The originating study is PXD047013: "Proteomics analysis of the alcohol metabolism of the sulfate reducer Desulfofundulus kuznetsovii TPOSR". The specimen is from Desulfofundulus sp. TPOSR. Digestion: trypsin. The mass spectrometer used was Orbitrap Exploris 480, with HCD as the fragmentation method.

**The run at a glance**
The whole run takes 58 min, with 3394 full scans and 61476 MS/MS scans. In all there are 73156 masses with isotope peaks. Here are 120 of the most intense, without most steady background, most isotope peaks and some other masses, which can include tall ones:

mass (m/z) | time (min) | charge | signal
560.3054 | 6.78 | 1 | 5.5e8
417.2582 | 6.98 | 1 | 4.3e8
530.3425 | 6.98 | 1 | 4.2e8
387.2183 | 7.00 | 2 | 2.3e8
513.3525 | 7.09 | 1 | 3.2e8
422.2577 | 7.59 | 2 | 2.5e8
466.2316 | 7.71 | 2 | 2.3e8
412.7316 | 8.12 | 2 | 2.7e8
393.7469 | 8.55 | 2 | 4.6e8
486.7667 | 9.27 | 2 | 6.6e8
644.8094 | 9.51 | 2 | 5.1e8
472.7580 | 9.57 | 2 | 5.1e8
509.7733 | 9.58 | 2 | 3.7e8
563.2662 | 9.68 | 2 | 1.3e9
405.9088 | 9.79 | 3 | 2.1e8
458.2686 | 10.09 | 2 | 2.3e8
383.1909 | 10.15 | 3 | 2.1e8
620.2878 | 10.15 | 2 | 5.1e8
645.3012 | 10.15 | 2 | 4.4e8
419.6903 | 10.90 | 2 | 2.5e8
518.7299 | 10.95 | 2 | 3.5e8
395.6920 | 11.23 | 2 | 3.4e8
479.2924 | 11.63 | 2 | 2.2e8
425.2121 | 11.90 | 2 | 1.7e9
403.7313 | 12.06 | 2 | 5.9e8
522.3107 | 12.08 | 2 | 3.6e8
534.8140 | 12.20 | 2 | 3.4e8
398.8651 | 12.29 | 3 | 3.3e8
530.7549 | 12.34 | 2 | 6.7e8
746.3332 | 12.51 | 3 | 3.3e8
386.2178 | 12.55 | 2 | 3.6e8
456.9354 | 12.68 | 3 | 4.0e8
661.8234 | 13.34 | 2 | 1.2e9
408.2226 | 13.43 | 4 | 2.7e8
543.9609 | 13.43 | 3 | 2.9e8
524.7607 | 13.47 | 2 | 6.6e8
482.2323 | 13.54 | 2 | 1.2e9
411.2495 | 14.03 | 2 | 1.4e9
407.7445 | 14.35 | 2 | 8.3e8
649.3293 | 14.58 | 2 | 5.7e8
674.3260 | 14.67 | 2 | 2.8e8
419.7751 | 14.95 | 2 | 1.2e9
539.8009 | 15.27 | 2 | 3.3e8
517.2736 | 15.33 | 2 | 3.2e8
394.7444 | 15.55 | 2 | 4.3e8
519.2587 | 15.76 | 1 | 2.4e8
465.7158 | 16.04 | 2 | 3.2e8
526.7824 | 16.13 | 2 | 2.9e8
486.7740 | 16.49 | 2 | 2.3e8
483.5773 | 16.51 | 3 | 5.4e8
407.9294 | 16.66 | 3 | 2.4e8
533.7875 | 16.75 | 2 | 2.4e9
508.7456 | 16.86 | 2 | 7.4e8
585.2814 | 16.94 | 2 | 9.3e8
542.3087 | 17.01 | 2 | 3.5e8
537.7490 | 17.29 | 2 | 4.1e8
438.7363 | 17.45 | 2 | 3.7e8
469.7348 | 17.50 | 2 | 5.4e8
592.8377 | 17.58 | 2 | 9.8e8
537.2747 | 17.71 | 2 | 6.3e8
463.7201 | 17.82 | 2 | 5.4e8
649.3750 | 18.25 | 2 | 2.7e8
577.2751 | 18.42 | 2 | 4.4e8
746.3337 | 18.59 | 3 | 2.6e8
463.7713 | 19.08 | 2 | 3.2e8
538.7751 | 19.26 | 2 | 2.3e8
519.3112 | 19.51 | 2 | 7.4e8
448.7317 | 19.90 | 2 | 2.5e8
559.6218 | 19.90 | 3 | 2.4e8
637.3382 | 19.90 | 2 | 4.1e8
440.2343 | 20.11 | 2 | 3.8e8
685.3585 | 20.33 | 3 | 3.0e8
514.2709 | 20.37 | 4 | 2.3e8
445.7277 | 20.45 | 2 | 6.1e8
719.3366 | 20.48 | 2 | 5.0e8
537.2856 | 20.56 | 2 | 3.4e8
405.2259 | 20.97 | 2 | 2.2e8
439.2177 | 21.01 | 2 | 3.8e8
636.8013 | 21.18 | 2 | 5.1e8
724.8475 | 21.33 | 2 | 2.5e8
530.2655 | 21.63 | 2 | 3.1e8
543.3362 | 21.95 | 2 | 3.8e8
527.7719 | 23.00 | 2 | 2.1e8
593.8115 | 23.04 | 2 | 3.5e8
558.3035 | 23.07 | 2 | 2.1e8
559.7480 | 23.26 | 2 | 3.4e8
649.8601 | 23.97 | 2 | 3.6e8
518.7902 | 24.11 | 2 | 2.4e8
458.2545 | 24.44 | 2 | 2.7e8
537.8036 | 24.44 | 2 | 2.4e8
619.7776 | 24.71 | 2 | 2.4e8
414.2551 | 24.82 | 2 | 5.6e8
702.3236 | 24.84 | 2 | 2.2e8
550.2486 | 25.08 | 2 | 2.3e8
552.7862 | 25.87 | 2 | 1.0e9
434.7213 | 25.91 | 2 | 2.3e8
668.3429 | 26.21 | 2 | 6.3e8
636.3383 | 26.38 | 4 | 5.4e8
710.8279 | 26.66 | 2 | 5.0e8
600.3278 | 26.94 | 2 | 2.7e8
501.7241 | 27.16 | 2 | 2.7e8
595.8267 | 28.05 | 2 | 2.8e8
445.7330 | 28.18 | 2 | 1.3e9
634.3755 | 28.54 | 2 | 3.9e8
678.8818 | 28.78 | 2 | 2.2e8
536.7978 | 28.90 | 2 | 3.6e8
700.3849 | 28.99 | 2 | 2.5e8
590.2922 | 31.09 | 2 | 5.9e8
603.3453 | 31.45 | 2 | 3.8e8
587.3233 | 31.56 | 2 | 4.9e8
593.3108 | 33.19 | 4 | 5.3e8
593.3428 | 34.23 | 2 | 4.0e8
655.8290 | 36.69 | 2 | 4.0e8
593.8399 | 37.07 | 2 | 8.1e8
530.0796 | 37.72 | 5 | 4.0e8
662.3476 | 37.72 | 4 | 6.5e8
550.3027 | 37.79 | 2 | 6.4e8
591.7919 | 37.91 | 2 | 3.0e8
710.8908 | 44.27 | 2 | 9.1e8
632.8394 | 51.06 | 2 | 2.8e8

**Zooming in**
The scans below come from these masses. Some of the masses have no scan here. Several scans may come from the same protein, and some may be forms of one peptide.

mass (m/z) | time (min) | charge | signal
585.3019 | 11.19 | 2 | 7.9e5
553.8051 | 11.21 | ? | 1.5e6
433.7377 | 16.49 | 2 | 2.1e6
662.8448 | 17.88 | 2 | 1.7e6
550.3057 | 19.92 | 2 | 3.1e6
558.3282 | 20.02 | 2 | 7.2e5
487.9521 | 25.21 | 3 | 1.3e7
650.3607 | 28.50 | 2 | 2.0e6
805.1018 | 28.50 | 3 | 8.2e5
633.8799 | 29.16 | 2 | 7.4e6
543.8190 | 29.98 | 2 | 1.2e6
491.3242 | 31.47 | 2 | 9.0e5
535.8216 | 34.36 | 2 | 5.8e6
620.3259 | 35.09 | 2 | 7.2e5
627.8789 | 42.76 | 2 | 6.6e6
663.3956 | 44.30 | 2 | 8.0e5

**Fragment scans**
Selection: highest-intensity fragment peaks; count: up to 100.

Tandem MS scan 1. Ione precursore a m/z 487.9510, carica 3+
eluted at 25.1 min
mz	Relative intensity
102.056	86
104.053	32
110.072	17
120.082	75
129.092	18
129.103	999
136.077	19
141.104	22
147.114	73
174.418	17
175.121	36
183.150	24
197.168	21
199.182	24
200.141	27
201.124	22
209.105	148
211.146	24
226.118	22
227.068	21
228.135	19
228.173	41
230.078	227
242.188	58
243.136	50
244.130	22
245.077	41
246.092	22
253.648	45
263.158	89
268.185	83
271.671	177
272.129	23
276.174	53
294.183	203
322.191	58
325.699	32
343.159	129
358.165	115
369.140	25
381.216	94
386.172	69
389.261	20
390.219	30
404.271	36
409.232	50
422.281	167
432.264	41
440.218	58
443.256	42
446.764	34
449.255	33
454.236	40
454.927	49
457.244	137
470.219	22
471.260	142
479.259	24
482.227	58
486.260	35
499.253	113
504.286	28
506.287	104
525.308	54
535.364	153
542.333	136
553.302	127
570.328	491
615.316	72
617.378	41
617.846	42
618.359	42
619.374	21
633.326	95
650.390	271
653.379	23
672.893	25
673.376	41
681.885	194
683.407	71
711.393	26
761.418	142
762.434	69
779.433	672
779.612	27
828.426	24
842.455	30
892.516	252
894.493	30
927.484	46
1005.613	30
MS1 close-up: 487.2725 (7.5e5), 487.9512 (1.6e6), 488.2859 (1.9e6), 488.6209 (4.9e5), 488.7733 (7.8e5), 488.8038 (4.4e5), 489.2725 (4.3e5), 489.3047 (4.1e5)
Best match: VKDNIIEDIKFK (very strong, 99%)
Peak assignments: 147.114 y1 | 294.183 y2 | 422.281 y3 | 535.364 y4 | 268.185 y4²⁺ | 650.390 y5 | 325.699 y5²⁺ | 779.433 y6 | 390.219 y6²⁺ | 892.516 y7 | 446.764 y7²⁺ | 1005.613 y8 | 617.846 y10²⁺ | 681.885 y11²⁺ | 454.927 y11³⁺ | 228.173 b2 | 457.244 b4 | 570.328 b5 | 683.407 b6 | 927.484 b8 | 129.103 y1-H2O | 276.174 y2-H2O | 404.271 y3-H2O | 761.418 y6-H2O | 381.216 y6-H2O²⁺ | 672.893 y11-H2O²⁺ | 673.376 y11-NH3²⁺ | 211.146 b2-NH3 | 440.218 b4-NH3 | 553.302 b5-NH3 | 542.333 a5 | 200.141 int NI-CO | 227.068 int ED-H2O | 228.135 int NI | 230.078 int DN | 242.188 int IK | 243.136 int IE | 244.130 int KD | 245.077 int ED | 358.165 int IED | 471.260 int KDNI | 486.260 int EDIK | 504.286 int DIKF | 102.056 E immonium | 120.082 F immonium

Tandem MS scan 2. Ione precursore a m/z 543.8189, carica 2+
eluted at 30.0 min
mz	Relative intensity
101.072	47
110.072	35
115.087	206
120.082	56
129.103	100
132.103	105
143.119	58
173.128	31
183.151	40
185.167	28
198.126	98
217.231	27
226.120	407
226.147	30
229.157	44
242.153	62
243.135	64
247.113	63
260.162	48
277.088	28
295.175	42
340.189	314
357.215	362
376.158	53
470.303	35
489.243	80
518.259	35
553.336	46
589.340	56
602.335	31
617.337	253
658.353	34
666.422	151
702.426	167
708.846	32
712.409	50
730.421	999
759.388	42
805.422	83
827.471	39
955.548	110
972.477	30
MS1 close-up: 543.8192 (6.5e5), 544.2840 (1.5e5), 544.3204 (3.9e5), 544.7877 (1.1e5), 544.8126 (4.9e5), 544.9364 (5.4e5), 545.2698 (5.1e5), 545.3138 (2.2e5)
Best match: KLM[+15.9949]EVLPQL (very strong, 99%)
Peak assignments: 132.103 y1 | 260.162 y2 | 357.215 y3 | 470.303 y4 | 617.337 b5 | 730.421 b6 | 827.471 b7 | 242.153 y2-H2O | 243.135 y2-NH3 | 340.189 y3-NH3 | 553.336 b5-CH4SO | 666.422 b6-CH4SO | 712.409 b6-H2O | 589.340 a5 | 702.426 a6 | 198.126 int PQ-CO | 226.120 int PQ | 277.088 int M[+15.9949]E | 376.158 int M[+15.9949]EV | 489.243 int LM[+15.9949]EV | 101.072 Q immonium

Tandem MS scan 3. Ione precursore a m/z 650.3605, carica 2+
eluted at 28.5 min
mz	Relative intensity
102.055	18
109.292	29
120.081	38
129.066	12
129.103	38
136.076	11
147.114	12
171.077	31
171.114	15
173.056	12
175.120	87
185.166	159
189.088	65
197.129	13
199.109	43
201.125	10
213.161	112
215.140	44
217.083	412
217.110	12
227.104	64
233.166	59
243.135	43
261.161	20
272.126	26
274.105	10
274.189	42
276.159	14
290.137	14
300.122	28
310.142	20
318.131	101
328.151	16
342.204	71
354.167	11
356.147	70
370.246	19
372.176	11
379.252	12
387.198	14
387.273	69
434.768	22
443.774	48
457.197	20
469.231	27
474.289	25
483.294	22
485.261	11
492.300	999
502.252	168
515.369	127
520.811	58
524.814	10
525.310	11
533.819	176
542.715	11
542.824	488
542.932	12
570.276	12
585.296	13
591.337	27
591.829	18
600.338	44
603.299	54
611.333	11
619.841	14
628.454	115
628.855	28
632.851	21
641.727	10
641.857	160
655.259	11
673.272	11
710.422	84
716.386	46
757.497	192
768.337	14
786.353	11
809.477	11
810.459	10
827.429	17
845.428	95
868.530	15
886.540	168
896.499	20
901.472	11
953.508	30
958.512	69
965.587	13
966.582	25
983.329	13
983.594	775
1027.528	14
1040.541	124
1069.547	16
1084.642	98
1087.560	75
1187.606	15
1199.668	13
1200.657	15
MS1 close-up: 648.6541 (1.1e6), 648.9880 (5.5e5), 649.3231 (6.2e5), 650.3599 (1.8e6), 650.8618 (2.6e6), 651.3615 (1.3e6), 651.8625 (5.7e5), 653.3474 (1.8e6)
Best match: VLEIELTPEEK (strong, 90%)
Peak assignments: 147.114 y1 | 276.159 y2 | 502.252 y4 | 603.299 y5 | 716.386 y6 | 845.428 y7 | 958.512 y8 | 1087.560 y9 | 213.161 b2 | 342.204 b3 | 129.103 y1-H2O | 585.296 y5-H2O | 1069.547 y9-H2O | 185.166 a2 | 102.055 E immonium

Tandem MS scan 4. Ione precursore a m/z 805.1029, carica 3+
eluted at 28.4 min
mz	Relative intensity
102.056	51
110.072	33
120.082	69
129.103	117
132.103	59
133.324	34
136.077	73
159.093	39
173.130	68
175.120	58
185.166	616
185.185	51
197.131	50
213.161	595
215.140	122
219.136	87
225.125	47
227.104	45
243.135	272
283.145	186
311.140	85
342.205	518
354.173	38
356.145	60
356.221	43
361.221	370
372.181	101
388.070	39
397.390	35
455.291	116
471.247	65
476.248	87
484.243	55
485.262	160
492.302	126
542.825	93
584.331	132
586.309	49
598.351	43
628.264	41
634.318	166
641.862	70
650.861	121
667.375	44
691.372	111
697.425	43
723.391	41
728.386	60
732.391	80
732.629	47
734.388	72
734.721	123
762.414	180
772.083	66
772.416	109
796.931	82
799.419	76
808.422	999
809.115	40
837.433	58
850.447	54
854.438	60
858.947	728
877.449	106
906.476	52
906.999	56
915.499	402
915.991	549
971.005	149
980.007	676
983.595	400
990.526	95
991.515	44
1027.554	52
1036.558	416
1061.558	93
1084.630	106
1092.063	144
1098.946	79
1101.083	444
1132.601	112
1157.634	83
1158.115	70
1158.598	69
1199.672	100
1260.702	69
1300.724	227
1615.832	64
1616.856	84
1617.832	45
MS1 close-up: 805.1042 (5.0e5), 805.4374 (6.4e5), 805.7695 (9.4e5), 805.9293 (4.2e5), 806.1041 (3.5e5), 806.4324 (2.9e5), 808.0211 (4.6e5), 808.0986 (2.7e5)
Relative to scan 3, this peptide measures about 1113.58 Da heavier. Recurring here: scan 3's b2 and b3. Moved by the same mass: that scan's y1 to 1260.702 (y12 here), y4 to 1615.832 (y15 here).
Best match: VLEIELTPEEKAALDKSAN[+0.9840]SVR (very strong, 99%)
Peak assignments: 175.120 y1 | 361.221 y3 | 476.248 y4 | 634.318 y6 | 762.414 y7 | 877.449 y8 | 990.526 y9 | 1061.558 y10 | 1132.601 y11 | 1260.702 y12 | 1615.832 y15 | 808.422 y15²⁺ | 858.947 y16²⁺ | 915.499 y17²⁺ | 980.007 y18²⁺ | 1036.558 y19²⁺ | 691.372 y19³⁺ | 1101.083 y20²⁺ | 734.388 y20³⁺ | 1157.634 y21²⁺ | 772.083 y21³⁺ | 213.161 b2 | 342.205 b3 | 455.291 b4 | 584.331 b5 | 697.425 b6 | 850.447 y16-NH3²⁺ | 906.476 y17-H2O²⁺ | 971.005 y18-H2O²⁺ | 1027.554 y19-H2O²⁺ | 1092.063 y20-H2O²⁺ | 185.166 a2 | 799.419 precursor-NH3³⁺ | 197.131 int LT-H2O | 215.140 int LT | 225.125 int LE-H2O | 227.104 int PE | 243.135 int LE | 356.145 int PEE | 356.221 int LEI | 372.181 int EIE | 484.243 int PEEK | 485.262 int LEIE | 102.056 E immonium | 734.721 y20³⁺ isotope | 772.416 y21³⁺ isotope

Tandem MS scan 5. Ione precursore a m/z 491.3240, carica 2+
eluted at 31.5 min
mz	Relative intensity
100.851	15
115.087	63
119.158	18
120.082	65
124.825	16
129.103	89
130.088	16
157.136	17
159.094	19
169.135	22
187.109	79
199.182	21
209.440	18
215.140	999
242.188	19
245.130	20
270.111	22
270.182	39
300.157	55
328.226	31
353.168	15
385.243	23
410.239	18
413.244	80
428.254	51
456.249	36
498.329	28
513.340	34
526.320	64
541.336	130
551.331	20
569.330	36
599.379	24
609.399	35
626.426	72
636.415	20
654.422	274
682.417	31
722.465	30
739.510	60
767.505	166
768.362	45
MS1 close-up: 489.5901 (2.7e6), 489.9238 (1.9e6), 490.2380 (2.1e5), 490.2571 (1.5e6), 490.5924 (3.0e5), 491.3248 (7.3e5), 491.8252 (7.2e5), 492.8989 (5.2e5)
Best match: IKGEIILPV (very strong, 98%)
Peak assignments: 215.140 y2 | 328.226 y3 | 242.188 b2 | 428.254 b4 | 541.336 b5 | 654.422 b6 | 767.505 b7 | 410.239 b4-H2O | 636.415 b6-H2O | 513.340 a5 | 626.426 a6 | 739.510 a7 | 300.157 int GEI | 413.244 int GEII

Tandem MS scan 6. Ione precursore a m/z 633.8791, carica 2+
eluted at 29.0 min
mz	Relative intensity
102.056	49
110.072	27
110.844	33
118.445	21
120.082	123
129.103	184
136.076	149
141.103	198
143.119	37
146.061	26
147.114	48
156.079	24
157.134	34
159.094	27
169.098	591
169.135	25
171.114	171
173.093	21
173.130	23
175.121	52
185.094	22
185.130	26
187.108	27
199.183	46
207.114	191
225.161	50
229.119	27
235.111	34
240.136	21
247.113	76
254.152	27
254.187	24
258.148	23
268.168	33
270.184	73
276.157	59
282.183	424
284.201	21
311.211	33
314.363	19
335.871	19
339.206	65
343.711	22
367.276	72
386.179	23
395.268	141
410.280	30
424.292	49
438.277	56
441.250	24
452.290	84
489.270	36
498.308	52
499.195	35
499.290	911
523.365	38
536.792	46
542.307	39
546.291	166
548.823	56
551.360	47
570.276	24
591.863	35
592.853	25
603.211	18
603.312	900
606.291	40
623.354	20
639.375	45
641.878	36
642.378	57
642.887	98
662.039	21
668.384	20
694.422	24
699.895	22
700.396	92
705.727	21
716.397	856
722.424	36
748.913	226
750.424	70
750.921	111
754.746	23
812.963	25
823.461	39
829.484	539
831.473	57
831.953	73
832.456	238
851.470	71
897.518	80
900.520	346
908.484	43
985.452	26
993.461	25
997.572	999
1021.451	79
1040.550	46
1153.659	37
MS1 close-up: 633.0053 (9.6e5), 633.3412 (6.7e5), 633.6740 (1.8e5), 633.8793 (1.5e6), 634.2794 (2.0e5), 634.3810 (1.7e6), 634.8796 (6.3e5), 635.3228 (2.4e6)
Best match: LGVPAIIGGGGVEK (very strong, 99%)
Peak assignments: 147.114 y1 | 276.157 y2 | 489.270 y5 | 546.291 y6 | 603.312 y7 | 716.397 y8 | 829.484 y9 | 900.520 y10 | 997.572 y11 | 499.290 y11²⁺ | 548.823 y12²⁺ | 1153.659 y13 | 171.114 b2 | 270.184 b3 | 438.277 b5 | 551.360 b6 | 129.103 y1-H2O | 258.148 y2-H2O | 143.119 a2 | 410.280 a5 | 523.365 a6 | 141.103 int PA-CO | 157.134 int AI-CO | 169.098 int PA | 185.130 int AI | 229.119 int VE | 254.152 int GVP | 268.168 int VPA | 282.183 int PAI | 284.201 int IIG | 395.268 int PAII | 452.290 int PAIIG | 102.056 E immonium

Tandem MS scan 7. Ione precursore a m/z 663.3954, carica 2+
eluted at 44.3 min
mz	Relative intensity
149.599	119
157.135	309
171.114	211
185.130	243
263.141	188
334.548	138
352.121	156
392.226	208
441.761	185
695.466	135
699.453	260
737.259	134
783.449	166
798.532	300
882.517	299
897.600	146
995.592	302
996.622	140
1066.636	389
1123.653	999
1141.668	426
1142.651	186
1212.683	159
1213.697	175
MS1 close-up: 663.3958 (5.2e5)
Best match: IADEVVRVIAGLA (very strong, 99%)
Peak assignments: 699.453 y7 | 798.532 y8 | 897.600 y9 | 1141.668 y11 | 1212.683 y12 | 185.130 b2 | 783.449 b7 | 392.226 b7²⁺ | 882.517 b8 | 441.761 b8²⁺ | 995.592 b9 | 1066.636 b10 | 1123.653 b11 | 157.135 a2 | 171.114 int GL | 1213.697 y12 isotope

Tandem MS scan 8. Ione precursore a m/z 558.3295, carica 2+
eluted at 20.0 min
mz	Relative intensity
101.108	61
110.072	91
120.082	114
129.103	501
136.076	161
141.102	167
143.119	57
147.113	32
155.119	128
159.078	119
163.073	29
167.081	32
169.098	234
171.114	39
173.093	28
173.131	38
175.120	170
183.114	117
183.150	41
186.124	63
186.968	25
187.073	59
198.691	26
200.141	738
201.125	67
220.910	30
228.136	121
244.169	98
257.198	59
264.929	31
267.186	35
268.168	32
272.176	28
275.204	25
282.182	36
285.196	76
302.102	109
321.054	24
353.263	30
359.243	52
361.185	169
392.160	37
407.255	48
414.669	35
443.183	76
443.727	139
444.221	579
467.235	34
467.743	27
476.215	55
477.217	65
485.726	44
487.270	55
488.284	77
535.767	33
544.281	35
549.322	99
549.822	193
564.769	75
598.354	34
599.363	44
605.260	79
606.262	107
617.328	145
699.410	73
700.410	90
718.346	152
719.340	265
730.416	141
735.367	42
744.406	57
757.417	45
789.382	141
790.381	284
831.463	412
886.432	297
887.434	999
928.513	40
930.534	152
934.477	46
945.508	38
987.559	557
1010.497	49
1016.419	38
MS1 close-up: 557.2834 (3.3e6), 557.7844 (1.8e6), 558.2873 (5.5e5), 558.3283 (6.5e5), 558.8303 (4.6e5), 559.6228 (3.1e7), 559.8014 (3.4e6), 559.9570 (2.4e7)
Best match: KGVTLEELAR (very strong, 99%)
Peak assignments: 175.120 y1 | 359.243 y3 | 488.284 y4 | 617.328 y5 | 730.416 y6 | 831.463 y7 | 930.534 y8 | 987.559 y9 | 186.124 b2 | 285.196 b3 | 757.417 b7 | 169.098 b2-NH3 | 267.186 b3-H2O | 268.168 b3-NH3 | 101.108 a1 | 257.198 a3 | 549.322 precursor-H2O²⁺ | 549.822 precursor-NH3²⁺

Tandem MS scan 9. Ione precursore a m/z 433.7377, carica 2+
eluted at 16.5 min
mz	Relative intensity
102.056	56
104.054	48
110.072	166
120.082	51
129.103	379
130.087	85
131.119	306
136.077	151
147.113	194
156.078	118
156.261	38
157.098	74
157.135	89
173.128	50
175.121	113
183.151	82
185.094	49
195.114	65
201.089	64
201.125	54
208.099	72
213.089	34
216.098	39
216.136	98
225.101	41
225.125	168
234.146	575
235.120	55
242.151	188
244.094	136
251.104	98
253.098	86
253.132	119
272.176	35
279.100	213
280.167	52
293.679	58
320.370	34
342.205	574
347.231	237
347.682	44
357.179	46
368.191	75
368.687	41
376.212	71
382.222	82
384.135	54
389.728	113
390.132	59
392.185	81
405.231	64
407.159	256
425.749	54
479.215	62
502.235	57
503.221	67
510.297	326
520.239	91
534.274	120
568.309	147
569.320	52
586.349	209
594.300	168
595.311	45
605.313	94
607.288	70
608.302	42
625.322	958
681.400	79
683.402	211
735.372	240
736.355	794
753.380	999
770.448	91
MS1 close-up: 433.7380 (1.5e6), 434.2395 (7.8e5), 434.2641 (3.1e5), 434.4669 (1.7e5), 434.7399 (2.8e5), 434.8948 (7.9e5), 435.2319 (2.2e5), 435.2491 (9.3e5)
Best match: IQDYLSK (very strong, 99%)
Peak assignments: 147.113 y1 | 234.146 y2 | 347.231 y3 | 510.297 y4 | 625.322 y5 | 753.380 y6 | 242.151 b2 | 357.179 b3 | 520.239 b4 | 129.103 y1-H2O | 130.087 y1-NH3 | 216.136 y2-H2O | 608.302 y5-NH3 | 735.372 y6-H2O | 736.355 y6-NH3 | 368.191 y6-H2O²⁺ | 225.125 b2-NH3 | 502.235 b4-H2O | 503.221 b4-NH3 | 173.128 int LS-CO | 201.125 int LS | 216.098 int QD-CO | 244.094 int QD | 251.104 int DY-CO | 279.100 int DY | 392.185 int DYL | 407.159 int QDY | 479.215 int DYLS | 136.077 Y immonium

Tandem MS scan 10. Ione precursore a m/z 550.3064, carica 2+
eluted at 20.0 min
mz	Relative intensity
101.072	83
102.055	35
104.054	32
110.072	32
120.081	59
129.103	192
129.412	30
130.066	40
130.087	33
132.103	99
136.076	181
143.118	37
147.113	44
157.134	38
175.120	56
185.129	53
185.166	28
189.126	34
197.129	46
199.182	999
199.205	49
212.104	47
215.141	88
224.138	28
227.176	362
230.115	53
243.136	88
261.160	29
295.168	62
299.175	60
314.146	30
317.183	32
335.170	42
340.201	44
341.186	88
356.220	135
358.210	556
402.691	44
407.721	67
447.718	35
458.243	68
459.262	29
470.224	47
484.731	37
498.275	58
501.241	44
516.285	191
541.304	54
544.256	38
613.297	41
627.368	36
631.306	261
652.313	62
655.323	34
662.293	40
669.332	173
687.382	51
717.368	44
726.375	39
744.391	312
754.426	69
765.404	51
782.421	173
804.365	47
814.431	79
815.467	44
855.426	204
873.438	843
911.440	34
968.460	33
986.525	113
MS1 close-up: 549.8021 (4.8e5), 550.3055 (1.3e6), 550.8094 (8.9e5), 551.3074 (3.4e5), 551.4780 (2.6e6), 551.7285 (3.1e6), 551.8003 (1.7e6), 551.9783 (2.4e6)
Best match: LIELDGTPNK (very strong, 99%)
Peak assignments: 147.113 y1 | 261.160 y2 | 358.210 y3 | 459.262 y4 | 516.285 y5 | 631.306 y6 | 744.391 y7 | 873.438 y8 | 986.525 y9 | 227.176 b2 | 356.220 b3 | 129.103 y1-H2O | 130.087 y1-NH3 | 340.201 y3-H2O | 341.186 y3-NH3 | 498.275 y5-H2O | 613.297 y6-H2O | 726.375 y7-H2O | 855.426 y8-H2O | 199.182 a2 | 541.304 precursor-H2O²⁺ | 212.104 int PN | 215.141 int IE-CO | 243.136 int IE | 102.055 E immonium

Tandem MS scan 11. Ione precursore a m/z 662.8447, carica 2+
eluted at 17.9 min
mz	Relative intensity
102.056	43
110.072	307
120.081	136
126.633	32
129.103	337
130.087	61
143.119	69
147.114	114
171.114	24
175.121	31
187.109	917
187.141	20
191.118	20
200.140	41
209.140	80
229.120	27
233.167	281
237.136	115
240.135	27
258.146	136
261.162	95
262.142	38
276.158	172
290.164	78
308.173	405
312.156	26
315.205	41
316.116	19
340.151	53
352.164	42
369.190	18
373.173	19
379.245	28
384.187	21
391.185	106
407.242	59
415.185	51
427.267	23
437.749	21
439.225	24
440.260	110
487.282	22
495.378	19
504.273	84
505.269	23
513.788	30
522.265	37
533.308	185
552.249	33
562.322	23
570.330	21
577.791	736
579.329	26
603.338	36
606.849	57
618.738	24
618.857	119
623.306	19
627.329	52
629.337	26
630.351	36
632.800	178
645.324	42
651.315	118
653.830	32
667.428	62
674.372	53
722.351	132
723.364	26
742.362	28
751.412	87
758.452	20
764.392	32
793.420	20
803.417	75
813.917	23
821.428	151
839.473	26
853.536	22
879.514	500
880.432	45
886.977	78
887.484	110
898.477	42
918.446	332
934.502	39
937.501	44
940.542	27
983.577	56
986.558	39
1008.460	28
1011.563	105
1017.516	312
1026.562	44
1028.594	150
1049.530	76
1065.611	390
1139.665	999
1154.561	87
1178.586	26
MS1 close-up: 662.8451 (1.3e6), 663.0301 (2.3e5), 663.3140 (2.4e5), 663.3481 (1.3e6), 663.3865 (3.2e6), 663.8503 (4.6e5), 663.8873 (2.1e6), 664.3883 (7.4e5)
Best match: AVHVDEAVLDEK (very strong, 99%)
Peak assignments: 147.114 y1 | 276.158 y2 | 391.185 y3 | 504.273 y4 | 603.338 y5 | 674.372 y6 | 803.417 y7 | 918.446 y8 | 1017.516 y9 | 1154.561 y10 | 577.791 y10²⁺ | 627.329 y11²⁺ | 171.114 b2 | 308.173 b3 | 407.242 b4 | 522.265 b5 | 651.315 b6 | 722.351 b7 | 821.428 b8 | 934.502 b9 | 1049.530 b10 | 1178.586 b11 | 129.103 y1-H2O | 130.087 y1-NH3 | 258.146 y2-H2O | 373.173 y3-H2O | 290.164 b3-H2O | 143.119 a2 | 379.245 a4 | 793.420 a8 | 316.116 int DEA | 352.164 int HVD | 415.185 int VDEA | 102.056 E immonium | 110.072 H immonium

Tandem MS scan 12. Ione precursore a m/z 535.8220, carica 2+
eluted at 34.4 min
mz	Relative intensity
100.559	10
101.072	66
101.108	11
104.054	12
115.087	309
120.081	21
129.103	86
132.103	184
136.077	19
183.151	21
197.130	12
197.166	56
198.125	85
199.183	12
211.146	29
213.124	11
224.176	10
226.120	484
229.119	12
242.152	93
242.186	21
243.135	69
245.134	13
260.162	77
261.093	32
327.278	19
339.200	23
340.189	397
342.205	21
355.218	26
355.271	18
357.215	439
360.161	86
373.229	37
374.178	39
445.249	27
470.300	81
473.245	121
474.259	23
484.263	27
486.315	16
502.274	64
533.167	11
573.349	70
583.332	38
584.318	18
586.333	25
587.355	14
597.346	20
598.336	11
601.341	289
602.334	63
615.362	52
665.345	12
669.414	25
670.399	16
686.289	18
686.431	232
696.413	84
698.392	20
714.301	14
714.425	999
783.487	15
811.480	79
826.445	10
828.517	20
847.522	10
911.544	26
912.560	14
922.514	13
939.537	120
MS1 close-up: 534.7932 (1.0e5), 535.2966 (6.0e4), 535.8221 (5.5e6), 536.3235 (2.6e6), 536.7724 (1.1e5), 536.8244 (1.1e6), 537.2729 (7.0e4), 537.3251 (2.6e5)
Against scan 2, the neutral mass is about 15.99 Da lighter. Recurring here: scan 2's y1, y2, y3 and y4. Moved by the same mass: scan 2's b5 to 601.341, b6 to 714.425, b7 to 811.480.
Best match: KLMEVLPQL (very strong, 99%)
Peak assignments: 132.103 y1 | 260.162 y2 | 357.215 y3 | 470.300 y4 | 242.186 b2 | 373.229 b3 | 502.274 b4 | 601.341 b5 | 714.425 b6 | 811.480 b7 | 939.537 b8 | 242.152 y2-H2O | 243.135 y2-NH3 | 340.189 y3-NH3 | 224.176 b2-H2O | 355.218 b3-H2O | 484.263 b4-H2O | 583.332 b5-H2O | 584.318 b5-NH3 | 696.413 b6-H2O | 922.514 b8-NH3 | 101.108 a1 | 573.349 a5 | 686.431 a6 | 783.487 a7 | 911.544 a8 | 183.151 int LP-CO | 198.125 int PQ-CO | 211.146 int LP | 226.120 int PQ | 229.119 int EV | 245.134 int LM | 261.093 int ME | 342.205 int EVL | 360.161 int MEV | 374.178 int LME | 473.245 int LMEV | 101.072 Q immonium | 104.054 M immonium

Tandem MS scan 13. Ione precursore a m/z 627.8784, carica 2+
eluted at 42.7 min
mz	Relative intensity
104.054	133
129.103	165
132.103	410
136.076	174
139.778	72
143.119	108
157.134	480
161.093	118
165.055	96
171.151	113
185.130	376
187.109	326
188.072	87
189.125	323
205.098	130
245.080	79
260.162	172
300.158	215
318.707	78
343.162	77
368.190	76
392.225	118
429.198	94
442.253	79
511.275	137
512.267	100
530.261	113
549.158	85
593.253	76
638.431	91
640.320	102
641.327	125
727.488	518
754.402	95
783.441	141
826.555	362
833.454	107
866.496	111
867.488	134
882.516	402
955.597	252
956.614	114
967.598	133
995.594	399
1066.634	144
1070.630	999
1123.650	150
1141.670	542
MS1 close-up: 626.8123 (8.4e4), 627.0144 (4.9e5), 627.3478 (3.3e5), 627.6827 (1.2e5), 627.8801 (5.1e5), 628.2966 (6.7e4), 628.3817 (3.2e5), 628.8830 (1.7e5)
Compared with scan 7, this peptide measures about 71.03 Da lighter. Shared peaks include that scan's b2, b7, b7²⁺, b8, b9, b10 and b11. Shifted by that mass: that scan's y8 to 727.488 (y7 here), y9 to 826.555 (y8 here), y11 to 1070.630 (y10 here), y12 to 1141.670 (y11 here).
Best match: IADEVVRVIAGL (very strong, 99%)
Peak assignments: 132.103 y1 | 189.125 y2 | 260.162 y3 | 727.488 y7 | 826.555 y8 | 955.597 y9 | 1070.630 y10 | 1141.670 y11 | 185.130 b2 | 300.158 b3 | 429.198 b4 | 783.441 b7 | 392.225 b7²⁺ | 882.516 b8 | 995.594 b9 | 1066.634 b10 | 1123.650 b11 | 157.134 a2 | 967.598 a9 | 245.080 int DE

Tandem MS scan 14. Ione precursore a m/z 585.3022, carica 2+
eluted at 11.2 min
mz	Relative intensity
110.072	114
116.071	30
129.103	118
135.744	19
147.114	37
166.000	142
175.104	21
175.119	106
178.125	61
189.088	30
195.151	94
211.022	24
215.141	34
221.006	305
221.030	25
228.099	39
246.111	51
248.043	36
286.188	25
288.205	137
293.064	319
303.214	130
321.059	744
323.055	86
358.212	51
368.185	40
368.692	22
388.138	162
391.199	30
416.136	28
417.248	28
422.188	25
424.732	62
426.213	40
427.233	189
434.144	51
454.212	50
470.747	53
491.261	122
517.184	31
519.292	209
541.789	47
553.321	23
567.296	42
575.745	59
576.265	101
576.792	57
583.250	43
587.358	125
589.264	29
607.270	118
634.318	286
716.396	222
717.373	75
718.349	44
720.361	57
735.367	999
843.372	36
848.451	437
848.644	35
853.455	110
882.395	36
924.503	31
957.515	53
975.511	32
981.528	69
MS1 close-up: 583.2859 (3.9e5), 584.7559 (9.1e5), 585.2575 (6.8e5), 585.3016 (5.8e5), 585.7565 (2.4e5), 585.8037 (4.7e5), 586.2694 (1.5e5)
Best match: STGAHEAVELR (very strong, 99%)
Peak assignments: 175.119 y1 | 288.205 y2 | 417.248 y3 | 587.358 y5 | 716.396 y6 | 853.455 y7 | 427.233 y7²⁺ | 924.503 y8 | 981.528 y9 | 491.261 y9²⁺ | 541.789 y10²⁺ | 189.088 b2 | 246.111 b3 | 454.212 b5 | 583.250 b6 | 882.395 b9 | 228.099 b3-H2O | 426.213 a5 | 576.792 precursor-NH3²⁺ | 110.072 H immonium

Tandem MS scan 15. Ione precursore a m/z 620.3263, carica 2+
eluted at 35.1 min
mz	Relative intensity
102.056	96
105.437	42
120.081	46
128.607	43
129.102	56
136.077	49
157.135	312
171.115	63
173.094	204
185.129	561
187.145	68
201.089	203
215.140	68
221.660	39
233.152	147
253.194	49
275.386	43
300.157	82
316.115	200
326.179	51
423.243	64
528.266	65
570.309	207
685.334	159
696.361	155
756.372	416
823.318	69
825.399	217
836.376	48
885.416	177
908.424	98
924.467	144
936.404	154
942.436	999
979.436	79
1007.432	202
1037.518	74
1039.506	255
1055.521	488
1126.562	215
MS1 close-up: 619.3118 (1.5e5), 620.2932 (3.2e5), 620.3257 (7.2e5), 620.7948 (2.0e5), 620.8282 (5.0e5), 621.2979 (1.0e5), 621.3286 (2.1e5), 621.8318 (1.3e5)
Best match: IALGEADFTRF (very strong, 99%)
Peak assignments: 423.243 y3 | 570.309 y4 | 685.334 y5 | 756.372 y6 | 885.416 y7 | 942.436 y8 | 1055.521 y9 | 528.266 y9²⁺ | 1126.562 y10 | 185.129 b2 | 1037.518 y9-H2O | 157.135 a2 | 171.115 int LG | 173.094 int EA-CO | 201.089 int EA | 300.157 int LGE | 316.115 int EAD | 102.056 E immonium | 120.081 F immonium

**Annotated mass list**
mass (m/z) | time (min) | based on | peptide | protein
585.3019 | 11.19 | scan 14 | STGAHEAVELR | eno
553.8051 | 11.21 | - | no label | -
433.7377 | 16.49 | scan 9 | IQDYLSK | Nitrogen fixation protein NifU (A0A1M6IDA3)
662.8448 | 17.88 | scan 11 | AVHVDEAVLDEK | Flavin reductase family protein (A0A6N7IS62)
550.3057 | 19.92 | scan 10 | LIELDGTPNK | eno
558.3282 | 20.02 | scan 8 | KGVTLEELAR | TatD DNase family protein (A0A1M6HVH7)
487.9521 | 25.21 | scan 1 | VKDNIIEDIKFK | Nitrogen fixation protein NifU (A0A1M6IDA3)
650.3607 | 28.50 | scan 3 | VLEIELTPEEK | mdh
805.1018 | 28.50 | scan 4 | VLEIELTPEEKAALDKSAN[+0.9840]SVR | mdh
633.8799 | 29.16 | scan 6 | LGVPAIIGGGGVEK | mdh
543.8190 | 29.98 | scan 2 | KLM[+15.9949]EVLPQL | mdh
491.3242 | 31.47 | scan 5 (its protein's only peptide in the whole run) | IKGEIILPV | Prephenate dehydratase (A0A1M6BC41) (rests on one peptide)
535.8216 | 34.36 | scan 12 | KLMEVLPQL | mdh
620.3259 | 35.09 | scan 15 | IALGEADFTRF | Mandelate racemase/muconate lactonizing enzyme family protein (A0A6N7ILC9)
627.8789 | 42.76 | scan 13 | IADEVVRVIAGL | Uncharacterized conserved protein YloU, alkaline shock protein (Asp23) family (A0A1M6GLP0)
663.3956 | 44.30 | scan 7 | IADEVVRVIAGLA | Uncharacterized conserved protein YloU, alkaline shock protein (Asp23) family (A0A1M6GLP0)

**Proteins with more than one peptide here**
- Scans 1 and 9: 2 peptides of Nitrogen fixation protein NifU (SAMN02745219_02286, A0A1M6IDA3, Desulfofundulus thermosubterraneus). These scans cover residues 43-54 and 114-120 of its 125 residues.
- Scans 2, 3, 4, 6 and 12: 4 peptides of Malate dehydrogenase (mdh, A0A1M6BJ77, Desulfofundulus thermosubterraneus). These scans cover residues 266-310 of its 310 residues.
- Scans 7 and 13: 2 peptides of Uncharacterized conserved protein YloU, alkaline shock protein (Asp23) family (SAMN02745219_01777, A0A1M6GLP0, Desulfofundulus thermosubterraneus). These scans cover residues 28-40 of its 141 residues.
- Scans 10 and 14: 2 peptides of Enolase (eno, A0A1M6C4K1, Desulfofundulus thermosubterraneus). These scans cover residues 43-53 and 95-104 of its 433 residues.